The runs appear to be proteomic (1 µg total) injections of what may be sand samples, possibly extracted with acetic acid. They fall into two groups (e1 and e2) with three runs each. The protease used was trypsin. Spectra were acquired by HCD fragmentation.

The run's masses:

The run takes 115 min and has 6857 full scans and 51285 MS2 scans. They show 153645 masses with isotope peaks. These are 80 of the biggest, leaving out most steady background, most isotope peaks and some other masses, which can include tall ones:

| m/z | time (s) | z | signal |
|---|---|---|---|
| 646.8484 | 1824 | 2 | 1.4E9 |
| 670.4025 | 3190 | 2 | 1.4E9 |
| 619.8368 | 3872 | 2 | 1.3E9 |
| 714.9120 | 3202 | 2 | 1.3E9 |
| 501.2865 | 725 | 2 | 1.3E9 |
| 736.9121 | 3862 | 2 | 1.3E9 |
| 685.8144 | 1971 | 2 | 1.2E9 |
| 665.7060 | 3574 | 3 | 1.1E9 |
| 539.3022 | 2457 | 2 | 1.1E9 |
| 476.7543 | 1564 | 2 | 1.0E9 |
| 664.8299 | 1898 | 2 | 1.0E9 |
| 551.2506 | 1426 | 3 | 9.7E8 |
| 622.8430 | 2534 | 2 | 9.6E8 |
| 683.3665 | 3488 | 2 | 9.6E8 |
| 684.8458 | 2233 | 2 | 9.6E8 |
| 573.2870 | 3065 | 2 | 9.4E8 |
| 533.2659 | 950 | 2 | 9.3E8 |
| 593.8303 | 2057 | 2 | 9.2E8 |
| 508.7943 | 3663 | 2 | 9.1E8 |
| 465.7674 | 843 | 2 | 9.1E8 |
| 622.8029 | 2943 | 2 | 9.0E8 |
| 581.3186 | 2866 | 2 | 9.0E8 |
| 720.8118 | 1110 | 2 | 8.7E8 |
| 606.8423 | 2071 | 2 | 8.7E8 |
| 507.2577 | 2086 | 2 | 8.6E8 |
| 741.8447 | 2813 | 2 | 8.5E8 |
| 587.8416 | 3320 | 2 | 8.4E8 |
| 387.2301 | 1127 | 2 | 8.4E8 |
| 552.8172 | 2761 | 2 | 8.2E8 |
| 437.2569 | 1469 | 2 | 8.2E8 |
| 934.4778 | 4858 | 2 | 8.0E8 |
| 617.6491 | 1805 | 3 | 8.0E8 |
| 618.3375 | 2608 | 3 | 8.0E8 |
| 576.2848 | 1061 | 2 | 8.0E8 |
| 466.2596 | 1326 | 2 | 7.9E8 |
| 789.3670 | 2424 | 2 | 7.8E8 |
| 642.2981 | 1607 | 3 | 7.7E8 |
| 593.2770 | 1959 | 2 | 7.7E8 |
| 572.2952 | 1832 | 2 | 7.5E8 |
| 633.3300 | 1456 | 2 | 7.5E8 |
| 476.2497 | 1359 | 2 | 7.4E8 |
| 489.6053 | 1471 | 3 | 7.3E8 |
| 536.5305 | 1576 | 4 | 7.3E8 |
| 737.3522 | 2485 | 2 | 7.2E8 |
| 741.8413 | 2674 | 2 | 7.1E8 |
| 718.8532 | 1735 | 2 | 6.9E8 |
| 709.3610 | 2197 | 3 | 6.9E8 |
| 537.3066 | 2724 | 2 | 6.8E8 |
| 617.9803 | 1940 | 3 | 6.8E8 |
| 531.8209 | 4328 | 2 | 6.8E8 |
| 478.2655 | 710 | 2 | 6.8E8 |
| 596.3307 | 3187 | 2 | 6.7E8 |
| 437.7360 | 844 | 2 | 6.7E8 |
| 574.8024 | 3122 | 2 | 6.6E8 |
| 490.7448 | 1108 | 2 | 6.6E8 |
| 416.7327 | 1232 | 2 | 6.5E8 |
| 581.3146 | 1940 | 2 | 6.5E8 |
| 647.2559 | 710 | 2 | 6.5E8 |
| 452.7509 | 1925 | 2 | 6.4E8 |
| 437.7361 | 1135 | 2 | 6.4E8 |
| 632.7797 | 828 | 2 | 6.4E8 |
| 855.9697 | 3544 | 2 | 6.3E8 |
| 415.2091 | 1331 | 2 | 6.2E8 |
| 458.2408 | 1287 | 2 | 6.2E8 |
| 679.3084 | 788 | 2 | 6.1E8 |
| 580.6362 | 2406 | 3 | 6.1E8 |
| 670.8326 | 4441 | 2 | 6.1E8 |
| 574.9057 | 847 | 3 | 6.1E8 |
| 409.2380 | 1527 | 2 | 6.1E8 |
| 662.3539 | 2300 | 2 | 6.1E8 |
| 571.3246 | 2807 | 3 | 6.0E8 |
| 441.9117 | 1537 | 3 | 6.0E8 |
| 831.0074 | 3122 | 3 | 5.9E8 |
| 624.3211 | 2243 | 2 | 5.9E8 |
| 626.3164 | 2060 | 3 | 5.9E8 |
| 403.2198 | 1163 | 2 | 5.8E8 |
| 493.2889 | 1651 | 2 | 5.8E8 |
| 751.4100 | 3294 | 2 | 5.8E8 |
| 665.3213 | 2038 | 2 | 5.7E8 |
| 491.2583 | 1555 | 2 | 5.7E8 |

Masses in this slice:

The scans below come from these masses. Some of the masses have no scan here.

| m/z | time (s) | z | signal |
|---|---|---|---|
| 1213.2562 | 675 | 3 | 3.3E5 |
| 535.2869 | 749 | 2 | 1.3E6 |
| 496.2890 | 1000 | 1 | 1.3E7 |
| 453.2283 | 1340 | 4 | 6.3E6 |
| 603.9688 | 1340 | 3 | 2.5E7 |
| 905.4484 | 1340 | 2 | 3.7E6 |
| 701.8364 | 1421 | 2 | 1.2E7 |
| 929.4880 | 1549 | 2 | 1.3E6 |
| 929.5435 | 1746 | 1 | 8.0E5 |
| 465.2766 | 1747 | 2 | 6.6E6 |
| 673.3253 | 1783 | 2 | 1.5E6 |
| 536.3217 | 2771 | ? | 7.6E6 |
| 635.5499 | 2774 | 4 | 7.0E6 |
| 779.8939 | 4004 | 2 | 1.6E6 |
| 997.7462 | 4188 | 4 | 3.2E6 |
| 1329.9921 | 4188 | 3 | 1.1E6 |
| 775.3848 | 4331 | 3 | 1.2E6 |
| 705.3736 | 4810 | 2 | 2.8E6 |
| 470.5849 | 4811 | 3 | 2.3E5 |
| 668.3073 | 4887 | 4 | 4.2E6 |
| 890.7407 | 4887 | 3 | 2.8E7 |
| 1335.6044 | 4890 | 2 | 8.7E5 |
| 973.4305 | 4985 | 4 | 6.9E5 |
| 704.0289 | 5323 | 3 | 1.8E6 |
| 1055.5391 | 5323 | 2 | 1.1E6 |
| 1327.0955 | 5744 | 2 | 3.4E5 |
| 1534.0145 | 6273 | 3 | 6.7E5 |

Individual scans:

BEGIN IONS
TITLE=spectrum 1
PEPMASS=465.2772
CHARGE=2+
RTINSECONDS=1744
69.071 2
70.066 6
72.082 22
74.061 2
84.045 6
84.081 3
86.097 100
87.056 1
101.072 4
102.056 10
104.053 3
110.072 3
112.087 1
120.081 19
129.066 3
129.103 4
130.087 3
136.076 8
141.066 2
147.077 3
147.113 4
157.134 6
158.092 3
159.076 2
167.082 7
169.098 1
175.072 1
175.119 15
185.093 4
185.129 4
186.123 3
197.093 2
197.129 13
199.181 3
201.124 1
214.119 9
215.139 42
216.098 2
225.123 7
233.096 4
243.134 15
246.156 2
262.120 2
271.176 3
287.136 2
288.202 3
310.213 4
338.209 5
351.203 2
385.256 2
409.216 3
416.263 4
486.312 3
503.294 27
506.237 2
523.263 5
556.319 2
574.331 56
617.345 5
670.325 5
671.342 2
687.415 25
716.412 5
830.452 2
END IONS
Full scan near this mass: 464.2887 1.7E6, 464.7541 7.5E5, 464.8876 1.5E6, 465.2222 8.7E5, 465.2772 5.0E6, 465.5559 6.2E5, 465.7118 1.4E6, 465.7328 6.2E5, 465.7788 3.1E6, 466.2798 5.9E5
Putative IDs:
* ELIASQLR, probability 0.99
Explained peaks: [(84.045, "immonium E-H2O"), (86.097, "immonium L/I"), (101.072, "immonium Q"), (102.056, "a1"), (112.087, "immonium R-NH3"), (141.066, "AS-H2O internal"), (157.134, "IA-CO internal"), (158.092, "y1-NH3"), (159.076, "AS internal"), (175.119, "y1"), (185.129, "IA internal"), (215.139, "a2"), (216.098, "SQ internal"), (225.123, "b2-H2O"), (243.134, "b2"), (271.176, "y2-NH3"), (287.136, "ASQ internal"), (288.202, "y2"), (338.209, "b3-H2O"), (416.263, "y3"), (503.294, "y4"), (556.319, "y5-H2O"), (574.331, "y5"), (687.415, "y6")]

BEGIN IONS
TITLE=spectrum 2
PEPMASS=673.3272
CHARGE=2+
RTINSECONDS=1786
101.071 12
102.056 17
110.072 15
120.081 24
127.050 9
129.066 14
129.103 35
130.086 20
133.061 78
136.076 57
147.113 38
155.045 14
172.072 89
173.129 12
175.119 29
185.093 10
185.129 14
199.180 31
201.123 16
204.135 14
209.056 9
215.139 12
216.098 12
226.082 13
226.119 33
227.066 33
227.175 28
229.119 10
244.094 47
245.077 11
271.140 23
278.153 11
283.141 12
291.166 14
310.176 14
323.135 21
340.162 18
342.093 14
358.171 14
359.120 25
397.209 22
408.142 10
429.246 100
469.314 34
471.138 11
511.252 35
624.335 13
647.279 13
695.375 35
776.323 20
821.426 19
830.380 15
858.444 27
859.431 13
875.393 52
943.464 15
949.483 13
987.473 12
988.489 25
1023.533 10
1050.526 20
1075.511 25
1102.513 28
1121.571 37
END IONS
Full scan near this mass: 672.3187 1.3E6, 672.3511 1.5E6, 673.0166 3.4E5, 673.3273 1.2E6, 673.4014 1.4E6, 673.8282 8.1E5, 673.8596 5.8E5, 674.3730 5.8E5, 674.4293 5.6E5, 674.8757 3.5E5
Putative IDs:
* GNVSIVECDPQGK, probability 0.99
Explained peaks: [(101.071, "immonium Q"), (102.056, "immonium E"), (129.103, "y1-H2O"), (130.086, "y1-NH3"), (147.113, "y1"), (155.045, "b2-NH3"), (172.072, "b2"), (204.135, "y2"), (271.140, "b3"), (283.141, "PQG internal"), (340.162, "b4-H2O"), (358.171, "b4"), (429.246, "y4"), (647.279, "y6"), (776.323, "y7"), (875.393, "y8"), (1075.511, "y10")]

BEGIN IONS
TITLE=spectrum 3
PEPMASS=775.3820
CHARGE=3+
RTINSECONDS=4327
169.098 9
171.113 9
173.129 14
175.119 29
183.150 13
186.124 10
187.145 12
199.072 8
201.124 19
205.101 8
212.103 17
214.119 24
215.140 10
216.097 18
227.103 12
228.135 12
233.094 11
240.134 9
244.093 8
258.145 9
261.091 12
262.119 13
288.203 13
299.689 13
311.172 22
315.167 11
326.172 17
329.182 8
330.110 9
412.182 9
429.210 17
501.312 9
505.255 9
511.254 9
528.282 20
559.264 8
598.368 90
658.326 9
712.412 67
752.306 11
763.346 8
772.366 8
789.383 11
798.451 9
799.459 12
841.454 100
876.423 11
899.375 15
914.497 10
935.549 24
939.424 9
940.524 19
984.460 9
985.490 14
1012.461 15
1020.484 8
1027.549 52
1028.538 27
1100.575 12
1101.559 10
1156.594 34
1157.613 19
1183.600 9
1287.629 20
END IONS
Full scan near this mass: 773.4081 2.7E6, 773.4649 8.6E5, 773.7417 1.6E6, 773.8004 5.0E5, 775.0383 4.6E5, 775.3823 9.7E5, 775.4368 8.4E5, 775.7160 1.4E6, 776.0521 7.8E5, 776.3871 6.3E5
Putative IDs:
* VNTNVFNFTMESVENPNVLR, probability 0.99
Explained peaks: [(175.119, "y1"), (186.124, "a2"), (205.101, "TM-CO internal"), (212.103, "NP internal"), (214.119, "b2"), (216.097, "NT internal"), (233.094, "TM internal"), (244.093, "EN internal"), (261.091, "ME internal"), (262.119, "FN internal"), (288.203, "y2"), (299.689, "y5(2+)"), (311.172, "PNV internal"), (315.167, "b3"), (412.182, "b4-NH3"), (429.210, "b4"), (501.312, "y4"), (511.254, "b5-NH3"), (528.282, "b5"), (598.368, "y5"), (658.326, "b6-NH3"), (712.412, "y6"), (772.366, "b7-NH3"), (789.383, "b7"), (841.454, "y7"), (940.524, "y8"), (1020.484, "b9-NH3"), (1027.549, "y9"), (1156.594, "y10"), (1287.629, "y11")]

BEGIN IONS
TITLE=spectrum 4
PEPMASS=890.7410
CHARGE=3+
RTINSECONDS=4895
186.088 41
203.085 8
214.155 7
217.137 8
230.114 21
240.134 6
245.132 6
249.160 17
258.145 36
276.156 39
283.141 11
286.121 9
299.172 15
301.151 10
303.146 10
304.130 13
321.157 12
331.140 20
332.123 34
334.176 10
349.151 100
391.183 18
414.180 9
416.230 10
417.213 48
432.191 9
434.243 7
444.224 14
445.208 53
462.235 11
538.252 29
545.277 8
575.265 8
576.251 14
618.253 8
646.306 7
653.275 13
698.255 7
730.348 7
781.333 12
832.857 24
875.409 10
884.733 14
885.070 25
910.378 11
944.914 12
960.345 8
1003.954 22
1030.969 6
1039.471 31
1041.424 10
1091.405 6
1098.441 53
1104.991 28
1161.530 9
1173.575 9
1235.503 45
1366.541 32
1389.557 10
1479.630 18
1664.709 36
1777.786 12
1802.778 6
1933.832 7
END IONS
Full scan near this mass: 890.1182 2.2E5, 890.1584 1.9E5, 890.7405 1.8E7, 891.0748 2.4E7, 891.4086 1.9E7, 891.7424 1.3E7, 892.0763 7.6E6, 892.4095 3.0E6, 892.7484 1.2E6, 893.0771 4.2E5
Putative IDs:
* QGYIMATQIGQIMHGMEQDFDEK, probability 0.99
Explained peaks: [(186.088, "b2"), (203.085, "MA internal"), (217.137, "IM-CO internal"), (230.114, "TQ internal"), (245.132, "IM internal"), (258.145, "y2-H2O"), (276.156, "y2"), (283.141, "ATQ-H2O internal"), (299.172, "QIG internal"), (301.151, "ATQ internal"), (321.157, "a3"), (331.140, "b3-H2O"), (332.123, "b3-NH3"), (334.176, "GYI internal"), (349.151, "b3"), (391.183, "y3"), (432.191, "MATQ internal"), (434.243, "a4"), (444.224, "b4-H2O"), (445.208, "b4-NH3"), (462.235, "b4"), (538.252, "y4"), (575.265, "b5-H2O"), (576.251, "b5-NH3"), (618.253, "y10(2+)"), (646.306, "b6-H2O"), (653.275, "y5"), (781.333, "y6"), (832.857, "y14(2+)"), (875.409, "b8-H2O"), (884.733, "parent-H2O(3+)"), (885.070, "parent-NH3(3+)"), (910.378, "y7"), (944.914, "y16-NH3(2+)"), (1003.954, "y17(2+)"), (1039.471, "y18(2+)"), (1041.424, "y8"), (1098.441, "y9"), (1104.991, "y19(2+)"), (1161.530, "y20(2+)"), (1173.575, "b11-H2O"), (1235.503, "y10"), (1366.541, "y11"), (1479.630, "y12"), (1664.709, "y14"), (1777.786, "y15")]

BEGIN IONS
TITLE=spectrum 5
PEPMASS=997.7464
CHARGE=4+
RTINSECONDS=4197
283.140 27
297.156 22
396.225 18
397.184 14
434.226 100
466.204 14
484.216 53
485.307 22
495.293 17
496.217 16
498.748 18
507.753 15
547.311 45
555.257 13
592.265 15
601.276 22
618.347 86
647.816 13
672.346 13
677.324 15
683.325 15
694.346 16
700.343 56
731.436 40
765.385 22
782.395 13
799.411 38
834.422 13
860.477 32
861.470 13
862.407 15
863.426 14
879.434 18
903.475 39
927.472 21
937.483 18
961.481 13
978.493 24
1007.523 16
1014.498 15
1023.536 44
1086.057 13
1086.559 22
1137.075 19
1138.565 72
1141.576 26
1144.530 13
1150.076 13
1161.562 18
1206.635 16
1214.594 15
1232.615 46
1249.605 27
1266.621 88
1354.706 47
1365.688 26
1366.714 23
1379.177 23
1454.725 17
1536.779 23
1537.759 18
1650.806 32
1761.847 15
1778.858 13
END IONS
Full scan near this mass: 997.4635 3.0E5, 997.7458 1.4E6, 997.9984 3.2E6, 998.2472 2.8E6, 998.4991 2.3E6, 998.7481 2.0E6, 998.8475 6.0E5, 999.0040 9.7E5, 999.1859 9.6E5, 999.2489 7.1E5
Putative IDs:
* WAASGQVVQSFAPANNSPIANVQNGNVQDYEIAISEAK, probability 0.99
Explained peaks: [(283.140, "PAN internal"), (396.225, "PIAN internal"), (397.184, "PANN internal"), (434.226, "y4"), (484.216, "PANNS internal"), (495.293, "PIANV internal"), (547.311, "y5"), (601.276, "b6"), (618.347, "y6"), (672.346, "a7"), (683.325, "b7-NH3"), (700.343, "b7"), (731.436, "y7"), (782.395, "b8-NH3"), (799.411, "b8"), (860.477, "y8"), (927.472, "b9"), (1014.498, "b10"), (1023.536, "y9"), (1137.075, "y21(2+)"), (1138.565, "y10"), (1144.530, "b11-NH3"), (1161.562, "b11"), (1214.594, "b12-H2O"), (1232.615, "b12"), (1249.605, "y11-NH3"), (1266.621, "y11"), (1365.688, "y12"), (1536.779, "y14"), (1650.806, "y15"), (1761.847, "y16-NH3"), (1778.858, "y16")]

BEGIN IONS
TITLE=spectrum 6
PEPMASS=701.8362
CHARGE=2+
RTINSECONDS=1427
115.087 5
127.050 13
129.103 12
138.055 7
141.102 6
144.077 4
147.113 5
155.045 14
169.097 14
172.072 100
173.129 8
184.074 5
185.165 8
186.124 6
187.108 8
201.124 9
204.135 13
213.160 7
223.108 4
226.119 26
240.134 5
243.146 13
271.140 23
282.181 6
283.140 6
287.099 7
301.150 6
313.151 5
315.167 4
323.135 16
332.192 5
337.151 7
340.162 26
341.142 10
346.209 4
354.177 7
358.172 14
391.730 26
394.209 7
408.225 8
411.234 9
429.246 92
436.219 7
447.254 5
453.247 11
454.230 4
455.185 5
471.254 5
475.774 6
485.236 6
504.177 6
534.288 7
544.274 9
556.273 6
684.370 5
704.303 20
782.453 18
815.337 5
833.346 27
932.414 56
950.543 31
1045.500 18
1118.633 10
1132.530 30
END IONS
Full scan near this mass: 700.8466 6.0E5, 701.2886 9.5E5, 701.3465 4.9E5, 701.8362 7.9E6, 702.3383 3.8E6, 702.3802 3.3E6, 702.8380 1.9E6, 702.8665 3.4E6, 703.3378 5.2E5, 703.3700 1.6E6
Compared with scan 2, this peptide measures about 57.02 Da heavier. Shared peaks include scan 2's b2, b3, b4, y1, y2 and y4. Shifted by that mass: that scan's y6 to 704.303, y7 to 833.346, y8 to 932.414, y10 to 1132.530.
Putative IDs:
* GNVSIVEC(cam)DPQGK, probability 0.99
Explained peaks: [(129.103, "y1-H2O"), (144.077, "a2"), (147.113, "y1"), (155.045, "b2-NH3"), (172.072, "b2"), (173.129, "SI-CO internal"), (185.165, "IV-CO internal"), (186.124, "y2-H2O"), (187.108, "y2-NH3"), (201.124, "SI internal"), (204.135, "y2"), (213.160, "IV internal"), (226.119, "PQ internal"), (243.146, "a3"), (271.140, "b3"), (283.140, "PQG internal"), (301.150, "NVS internal"), (315.167, "y3-NH3"), (332.192, "y3"), (340.162, "b4-H2O"), (358.172, "b4"), (411.234, "y4-H2O"), (429.246, "y4"), (453.247, "b5-H2O"), (454.230, "b5-NH3"), (471.254, "b5"), (504.177, "VEC(cam)D internal"), (544.274, "y5"), (704.303, "y6"), (815.337, "y7-H2O"), (833.346, "y7"), (932.414, "y8"), (1045.500, "y9"), (1132.530, "y10")]

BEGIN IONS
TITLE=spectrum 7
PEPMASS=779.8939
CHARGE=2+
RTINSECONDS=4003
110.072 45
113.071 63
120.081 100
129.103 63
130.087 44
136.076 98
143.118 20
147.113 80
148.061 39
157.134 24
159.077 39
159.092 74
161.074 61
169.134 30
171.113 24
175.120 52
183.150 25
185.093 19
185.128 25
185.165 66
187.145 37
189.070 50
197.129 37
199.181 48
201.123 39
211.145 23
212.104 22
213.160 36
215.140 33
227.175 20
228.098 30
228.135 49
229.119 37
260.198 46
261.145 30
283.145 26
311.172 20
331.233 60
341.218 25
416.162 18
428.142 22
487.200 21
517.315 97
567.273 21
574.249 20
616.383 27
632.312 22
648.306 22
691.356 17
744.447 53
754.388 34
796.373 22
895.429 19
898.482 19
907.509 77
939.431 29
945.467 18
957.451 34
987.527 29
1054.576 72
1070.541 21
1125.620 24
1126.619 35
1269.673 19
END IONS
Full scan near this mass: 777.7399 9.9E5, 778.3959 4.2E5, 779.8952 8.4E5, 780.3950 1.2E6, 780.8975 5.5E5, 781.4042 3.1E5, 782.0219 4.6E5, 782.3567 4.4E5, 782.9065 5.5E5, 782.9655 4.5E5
Putative IDs:
* GMTGSAFYGAVWALK, probability 0.99
Explained peaks: [(120.081, "immonium F"), (129.103, "y1-H2O"), (130.087, "y1-NH3"), (136.076, "immonium Y"), (143.118, "AV-CO internal"), (147.113, "y1"), (157.134, "AL-CO internal"), (159.077, "TG internal"), (159.092, "immonium W"), (161.074, "a2"), (171.113, "AV internal"), (185.128, "AL internal"), (189.070, "b2"), (228.135, "GAV internal"), (260.198, "y2"), (331.233, "y3"), (416.162, "b5-H2O"), (487.200, "b6-H2O"), (517.315, "y4"), (616.383, "y5"), (744.447, "y7"), (907.509, "y8"), (1054.576, "y9"), (1125.620, "y10"), (1269.673, "y12")]

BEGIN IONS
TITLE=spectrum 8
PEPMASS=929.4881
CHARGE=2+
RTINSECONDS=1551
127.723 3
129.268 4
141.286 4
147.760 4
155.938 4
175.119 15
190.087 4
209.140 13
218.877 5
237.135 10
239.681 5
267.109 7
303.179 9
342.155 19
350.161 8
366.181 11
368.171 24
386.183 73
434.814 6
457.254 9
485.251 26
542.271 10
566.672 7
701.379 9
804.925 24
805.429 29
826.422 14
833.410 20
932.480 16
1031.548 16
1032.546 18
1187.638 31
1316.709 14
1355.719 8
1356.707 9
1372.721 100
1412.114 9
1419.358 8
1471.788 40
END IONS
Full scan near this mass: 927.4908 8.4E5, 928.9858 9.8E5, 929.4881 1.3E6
Putative IDs:
* FTHVGQGVVVAQQETTR picked at isotope +1, probability 0.99
Explained peaks: [(175.119, "y1"), (209.140, "HV-CO internal"), (237.135, "HV internal"), (368.171, "b3-H2O"), (386.183, "b3"), (457.254, "a4"), (485.251, "b4"), (542.271, "b5"), (804.925, "y15(2+)"), (805.429, "y15(2+) M+1"), (826.422, "b8"), (833.410, "y7"), (932.480, "y8"), (1031.548, "y9"), (1032.546, "y9 M+1"), (1187.638, "y11"), (1372.721, "y13"), (1471.788, "y14")]

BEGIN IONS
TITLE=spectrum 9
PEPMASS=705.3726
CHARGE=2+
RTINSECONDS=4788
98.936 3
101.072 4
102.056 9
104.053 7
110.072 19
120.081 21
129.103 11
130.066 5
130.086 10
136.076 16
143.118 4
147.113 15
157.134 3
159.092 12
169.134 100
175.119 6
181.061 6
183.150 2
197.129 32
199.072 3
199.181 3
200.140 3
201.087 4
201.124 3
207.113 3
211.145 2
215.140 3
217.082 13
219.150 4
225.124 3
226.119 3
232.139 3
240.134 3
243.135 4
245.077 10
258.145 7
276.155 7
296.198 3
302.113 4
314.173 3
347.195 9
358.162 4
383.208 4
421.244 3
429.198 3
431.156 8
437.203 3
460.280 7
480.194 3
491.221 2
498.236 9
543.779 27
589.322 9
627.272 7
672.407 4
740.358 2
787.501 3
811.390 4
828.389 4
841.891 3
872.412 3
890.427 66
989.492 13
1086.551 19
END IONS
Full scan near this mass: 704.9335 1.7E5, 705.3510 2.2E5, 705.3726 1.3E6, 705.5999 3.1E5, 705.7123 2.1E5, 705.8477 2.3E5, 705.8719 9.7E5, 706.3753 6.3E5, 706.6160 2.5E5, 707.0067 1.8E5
Putative IDs:
* (pyro)-QLVPVWDELAEK, probability 0.99
Explained peaks: [(101.072, "immonium Q"), (102.056, "immonium E"), (129.103, "y1-H2O"), (130.086, "y1-NH3"), (147.113, "y1"), (159.092, "immonium W"), (197.129, "a2"), (201.087, "AE internal"), (207.113, "b2-H2O"), (215.140, "EL-CO internal"), (217.082, "DE-CO internal"), (225.124, "b2"), (243.135, "EL internal"), (245.077, "DE internal"), (258.145, "y2-H2O"), (276.155, "y2"), (296.198, "a3"), (302.113, "WD internal"), (314.173, "ELA internal"), (347.195, "y3"), (358.162, "DEL internal"), (383.208, "PVW internal"), (421.244, "b4"), (429.198, "DELA internal"), (431.156, "WDE internal"), (437.203, "y7-NH3(2+)"), (460.280, "y4"), (498.236, "PVWD internal"), (543.779, "y9(2+)"), (589.322, "y5"), (740.358, "PVWDEL internal"), (872.412, "y7-H2O"), (890.427, "y7"), (989.492, "y8"), (1086.551, "y9")]

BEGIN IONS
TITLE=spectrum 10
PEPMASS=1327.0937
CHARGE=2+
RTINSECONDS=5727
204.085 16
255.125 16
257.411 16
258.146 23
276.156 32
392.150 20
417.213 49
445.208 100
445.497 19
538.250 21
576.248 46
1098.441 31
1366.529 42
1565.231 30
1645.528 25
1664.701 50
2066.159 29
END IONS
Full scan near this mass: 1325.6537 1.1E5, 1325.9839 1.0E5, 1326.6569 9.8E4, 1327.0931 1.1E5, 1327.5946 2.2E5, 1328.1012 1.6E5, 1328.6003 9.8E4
Compared with scan 4, the neutral mass is about 17.03 Da lighter. Shared peaks include scan 4's y2, y4, y9, y11 and y14. Moved by the same mass: that scan's b4 to 445.208.
Putative IDs:
* (pyro)-QGYIMATQIGQIMHGMEQDFDEK, probability 0.90
Explained peaks: [(258.146, "y2-H2O"), (276.156, "y2"), (417.213, "a4"), (445.208, "b4"), (538.250, "y4"), (576.248, "b5"), (1098.441, "y9"), (1366.529, "y11"), (1664.701, "y14")]

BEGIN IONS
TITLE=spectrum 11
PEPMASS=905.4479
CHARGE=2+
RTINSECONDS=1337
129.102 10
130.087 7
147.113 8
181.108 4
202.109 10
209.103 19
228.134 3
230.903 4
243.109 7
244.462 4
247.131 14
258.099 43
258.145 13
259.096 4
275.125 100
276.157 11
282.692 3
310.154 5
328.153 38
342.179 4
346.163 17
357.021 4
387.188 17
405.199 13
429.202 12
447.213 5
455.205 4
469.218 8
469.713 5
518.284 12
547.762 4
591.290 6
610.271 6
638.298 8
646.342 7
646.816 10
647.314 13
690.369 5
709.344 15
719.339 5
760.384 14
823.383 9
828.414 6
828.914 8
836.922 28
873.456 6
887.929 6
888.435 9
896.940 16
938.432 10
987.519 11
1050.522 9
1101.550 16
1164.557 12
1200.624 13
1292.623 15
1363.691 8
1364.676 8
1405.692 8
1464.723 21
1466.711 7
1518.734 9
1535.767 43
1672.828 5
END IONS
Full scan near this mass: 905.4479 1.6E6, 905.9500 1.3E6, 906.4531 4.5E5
Putative IDs:
* HHATYVNNLNQIEEK, probability 0.99
Explained peaks: [(129.102, "y1-H2O"), (130.087, "y1-NH3"), (147.113, "y1"), (181.108, "HA-CO internal"), (209.103, "HA internal"), (228.134, "NL internal"), (243.109, "NQ internal"), (247.131, "a2"), (258.145, "y2-H2O"), (259.096, "EE internal"), (275.125, "b2"), (276.157, "y2"), (310.154, "HAT internal"), (328.153, "b3-H2O"), (342.179, "NNL internal"), (346.163, "b3"), (387.188, "y3-H2O"), (405.199, "y3"), (429.202, "b4-H2O"), (447.213, "b4"), (469.218, "b8(2+)"), (518.284, "y4"), (610.271, "b5"), (638.298, "b11-NH3(2+)"), (646.342, "y5"), (646.816, "b11(2+)"), (647.314, "b11(2+) M+1"), (709.344, "b6"), (760.384, "y6"), (823.383, "b7"), (828.414, "y14-NH3(2+)"), (828.914, "y14-NH3(2+) M+1"), (836.922, "y14(2+)"), (873.456, "y7"), (896.940, "parent-NH3(2+)"), (987.519, "y8"), (1050.522, "b9"), (1101.550, "y9"), (1164.557, "b10"), (1200.624, "y10"), (1292.623, "b11"), (1363.691, "y11"), (1405.692, "b12"), (1464.723, "y12"), (1518.734, "y13-NH3"), (1535.767, "y13"), (1672.828, "y14")]

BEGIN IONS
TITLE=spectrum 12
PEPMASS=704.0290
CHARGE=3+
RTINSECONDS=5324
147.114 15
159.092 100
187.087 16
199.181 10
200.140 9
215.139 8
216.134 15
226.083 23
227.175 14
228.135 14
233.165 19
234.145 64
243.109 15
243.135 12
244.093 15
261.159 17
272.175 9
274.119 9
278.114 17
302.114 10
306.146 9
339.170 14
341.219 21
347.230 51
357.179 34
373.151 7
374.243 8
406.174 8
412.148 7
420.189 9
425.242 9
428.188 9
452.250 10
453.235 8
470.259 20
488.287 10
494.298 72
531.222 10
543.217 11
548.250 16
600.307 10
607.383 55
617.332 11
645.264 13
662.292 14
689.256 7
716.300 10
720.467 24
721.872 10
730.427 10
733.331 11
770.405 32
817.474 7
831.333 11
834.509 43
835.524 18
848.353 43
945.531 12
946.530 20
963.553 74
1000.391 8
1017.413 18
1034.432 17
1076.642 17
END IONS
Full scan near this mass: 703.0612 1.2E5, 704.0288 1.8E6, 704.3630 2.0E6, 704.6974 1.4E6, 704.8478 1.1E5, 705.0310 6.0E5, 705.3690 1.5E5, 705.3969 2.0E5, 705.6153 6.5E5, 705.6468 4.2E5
Putative IDs:
* AAYNQNADWIENLLFLSK, probability 0.99
Explained peaks: [(147.114, "y1"), (159.092, "immonium W"), (199.181, "LL-CO internal"), (200.140, "NL-CO internal"), (215.139, "IE-CO internal"), (216.134, "y2-H2O"), (226.083, "EN-H2O internal"), (227.175, "LL internal"), (228.135, "NL internal"), (233.165, "LF-CO internal"), (234.145, "y2"), (243.109, "NQ internal"), (243.135, "IE internal"), (244.093, "EN internal"), (261.159, "LF internal"), (274.119, "DW-CO internal"), (278.114, "YN internal"), (302.114, "DW internal"), (306.146, "b3"), (339.170, "IEN-H2O internal"), (341.219, "NLL internal"), (347.230, "y3"), (357.179, "IEN internal"), (373.151, "ADW internal"), (374.243, "LLF internal"), (406.174, "YNQ internal"), (420.189, "b4"), (428.188, "NQNA internal"), (470.259, "IENL internal"), (488.287, "NLLF internal"), (494.298, "y4"), (531.222, "b5-NH3"), (548.250, "b5"), (607.383, "y5"), (645.264, "b6-NH3"), (662.292, "b6"), (716.300, "b7-NH3"), (720.467, "y6"), (733.331, "b7"), (817.474, "y7-NH3"), (831.333, "b8-NH3"), (834.509, "y7"), (848.353, "b8"), (946.530, "y8-NH3"), (963.553, "y8"), (1017.413, "b9-NH3"), (1034.432, "b9"), (1076.642, "y9")]

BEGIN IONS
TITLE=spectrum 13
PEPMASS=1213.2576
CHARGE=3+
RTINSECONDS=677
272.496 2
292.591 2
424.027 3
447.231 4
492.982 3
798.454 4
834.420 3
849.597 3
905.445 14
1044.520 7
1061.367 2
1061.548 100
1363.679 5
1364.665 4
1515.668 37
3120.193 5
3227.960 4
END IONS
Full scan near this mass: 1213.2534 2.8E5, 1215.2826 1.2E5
Putative IDs: unassigned

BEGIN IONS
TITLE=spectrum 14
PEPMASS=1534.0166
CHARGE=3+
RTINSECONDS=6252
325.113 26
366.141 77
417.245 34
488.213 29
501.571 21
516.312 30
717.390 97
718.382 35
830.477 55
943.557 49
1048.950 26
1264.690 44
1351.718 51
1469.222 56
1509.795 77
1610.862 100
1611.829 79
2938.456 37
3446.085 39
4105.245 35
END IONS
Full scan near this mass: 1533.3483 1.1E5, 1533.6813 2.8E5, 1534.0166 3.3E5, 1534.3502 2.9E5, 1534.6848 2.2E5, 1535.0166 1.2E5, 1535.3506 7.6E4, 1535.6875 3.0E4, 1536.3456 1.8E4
Putative IDs: no peptide assigned

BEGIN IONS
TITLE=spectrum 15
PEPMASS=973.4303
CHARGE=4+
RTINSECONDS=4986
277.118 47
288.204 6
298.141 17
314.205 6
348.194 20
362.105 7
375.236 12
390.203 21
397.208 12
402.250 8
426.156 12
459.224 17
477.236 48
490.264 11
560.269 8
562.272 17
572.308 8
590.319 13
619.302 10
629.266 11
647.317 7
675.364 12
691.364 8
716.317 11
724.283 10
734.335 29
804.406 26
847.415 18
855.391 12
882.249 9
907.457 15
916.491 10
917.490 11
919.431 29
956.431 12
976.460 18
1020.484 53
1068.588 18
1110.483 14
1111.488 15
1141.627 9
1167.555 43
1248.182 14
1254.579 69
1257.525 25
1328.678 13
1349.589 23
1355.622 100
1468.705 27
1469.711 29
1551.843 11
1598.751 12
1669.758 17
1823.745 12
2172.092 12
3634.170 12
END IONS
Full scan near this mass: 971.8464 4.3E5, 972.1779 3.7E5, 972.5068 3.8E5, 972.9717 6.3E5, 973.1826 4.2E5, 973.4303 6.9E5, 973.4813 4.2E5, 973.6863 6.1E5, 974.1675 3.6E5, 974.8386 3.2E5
Putative IDs:
* SHTAEDTLTDEGVVDVPEAVMDDIDEEELDEDISR picked at isotope +2, probability 0.90
Explained peaks: [(298.141, "PEA internal"), (362.105, "MDD internal"), (375.236, "y3"), (397.208, "VPEA internal"), (490.264, "y4"), (619.302, "y5"), (629.266, "b12(2+)"), (716.317, "y6-H2O"), (724.283, "b7-H2O"), (734.335, "y6"), (847.415, "y7"), (855.391, "b8"), (956.431, "b9"), (976.460, "y8"), (1110.483, "y19(2+)"), (1257.525, "b12"), (1349.589, "y11"), (1669.758, "b16"), (1823.745, "y15")]

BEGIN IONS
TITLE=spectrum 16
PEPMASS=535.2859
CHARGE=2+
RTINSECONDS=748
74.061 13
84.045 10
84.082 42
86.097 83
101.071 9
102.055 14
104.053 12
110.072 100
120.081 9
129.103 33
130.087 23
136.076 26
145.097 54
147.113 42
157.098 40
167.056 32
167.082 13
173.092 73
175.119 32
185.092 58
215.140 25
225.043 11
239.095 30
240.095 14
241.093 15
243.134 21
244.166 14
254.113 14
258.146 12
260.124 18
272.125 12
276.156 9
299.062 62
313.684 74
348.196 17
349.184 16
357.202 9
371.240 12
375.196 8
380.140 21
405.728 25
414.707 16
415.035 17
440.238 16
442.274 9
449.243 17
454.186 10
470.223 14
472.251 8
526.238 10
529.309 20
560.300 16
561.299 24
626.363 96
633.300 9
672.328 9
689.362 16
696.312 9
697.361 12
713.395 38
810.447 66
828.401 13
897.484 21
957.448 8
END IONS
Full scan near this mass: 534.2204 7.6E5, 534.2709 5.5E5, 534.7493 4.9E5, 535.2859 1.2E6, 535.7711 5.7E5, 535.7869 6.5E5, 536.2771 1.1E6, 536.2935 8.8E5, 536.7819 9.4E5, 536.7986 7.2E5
Putative IDs:
* TASPSPSAPVR, probability 0.99
Explained peaks: [(74.061, "a1"), (145.097, "a2"), (173.092, "b2"), (175.119, "y1"), (254.113, "SPS-H2O internal"), (260.124, "b3"), (272.125, "SPS internal"), (313.684, "y6(2+)"), (348.196, "y7-H2O(2+)"), (357.202, "y7(2+)"), (371.240, "y3"), (405.728, "y8(2+)"), (440.238, "y9-H2O(2+)"), (442.274, "y4"), (449.243, "y9(2+)"), (529.309, "y5"), (626.363, "y6"), (713.395, "y7"), (810.447, "y8"), (897.484, "y9")]

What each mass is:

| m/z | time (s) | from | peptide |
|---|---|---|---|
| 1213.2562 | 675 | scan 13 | unknown |
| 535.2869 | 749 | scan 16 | TASPSPSAPVR |
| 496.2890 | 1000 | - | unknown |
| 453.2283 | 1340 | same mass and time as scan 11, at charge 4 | HHATYVNNLNQIEEK |
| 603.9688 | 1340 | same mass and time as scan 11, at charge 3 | HHATYVNNLNQIEEK |
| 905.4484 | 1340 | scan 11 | HHATYVNNLNQIEEK |
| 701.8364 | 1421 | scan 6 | GNVSIVEC(cam)DPQGK |
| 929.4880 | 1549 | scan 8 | FTHVGQGVVVAQQETTR picked at isotope +1 |
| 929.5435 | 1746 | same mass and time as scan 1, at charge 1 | ELIASQLR |
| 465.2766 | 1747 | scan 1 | ELIASQLR |
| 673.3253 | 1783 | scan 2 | GNVSIVECDPQGK |
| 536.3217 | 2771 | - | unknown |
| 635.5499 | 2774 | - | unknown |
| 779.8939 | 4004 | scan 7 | GMTGSAFYGAVWALK |
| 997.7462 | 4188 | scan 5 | WAASGQVVQSFAPANNSPIANVQNGNVQDYEIAISEAK |
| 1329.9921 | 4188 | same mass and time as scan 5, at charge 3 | WAASGQVVQSFAPANNSPIANVQNGNVQDYEIAISEAK |
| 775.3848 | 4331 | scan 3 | VNTNVFNFTMESVENPNVLR |
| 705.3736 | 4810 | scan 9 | (pyro)-QLVPVWDELAEK |
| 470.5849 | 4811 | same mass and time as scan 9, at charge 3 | (pyro)-QLVPVWDELAEK |
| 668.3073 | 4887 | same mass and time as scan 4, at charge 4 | QGYIMATQIGQIMHGMEQDFDEK |
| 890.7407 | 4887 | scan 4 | QGYIMATQIGQIMHGMEQDFDEK |
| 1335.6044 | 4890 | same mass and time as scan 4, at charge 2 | QGYIMATQIGQIMHGMEQDFDEK |
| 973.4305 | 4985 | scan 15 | SHTAEDTLTDEGVVDVPEAVMDDIDEEELDEDISR picked at isotope +2 |
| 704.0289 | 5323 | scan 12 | AAYNQNADWIENLLFLSK |
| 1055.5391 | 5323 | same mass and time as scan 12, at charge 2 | AAYNQNADWIENLLFLSK |
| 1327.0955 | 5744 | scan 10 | (pyro)-QGYIMATQIGQIMHGMEQDFDEK |
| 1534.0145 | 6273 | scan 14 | unknown |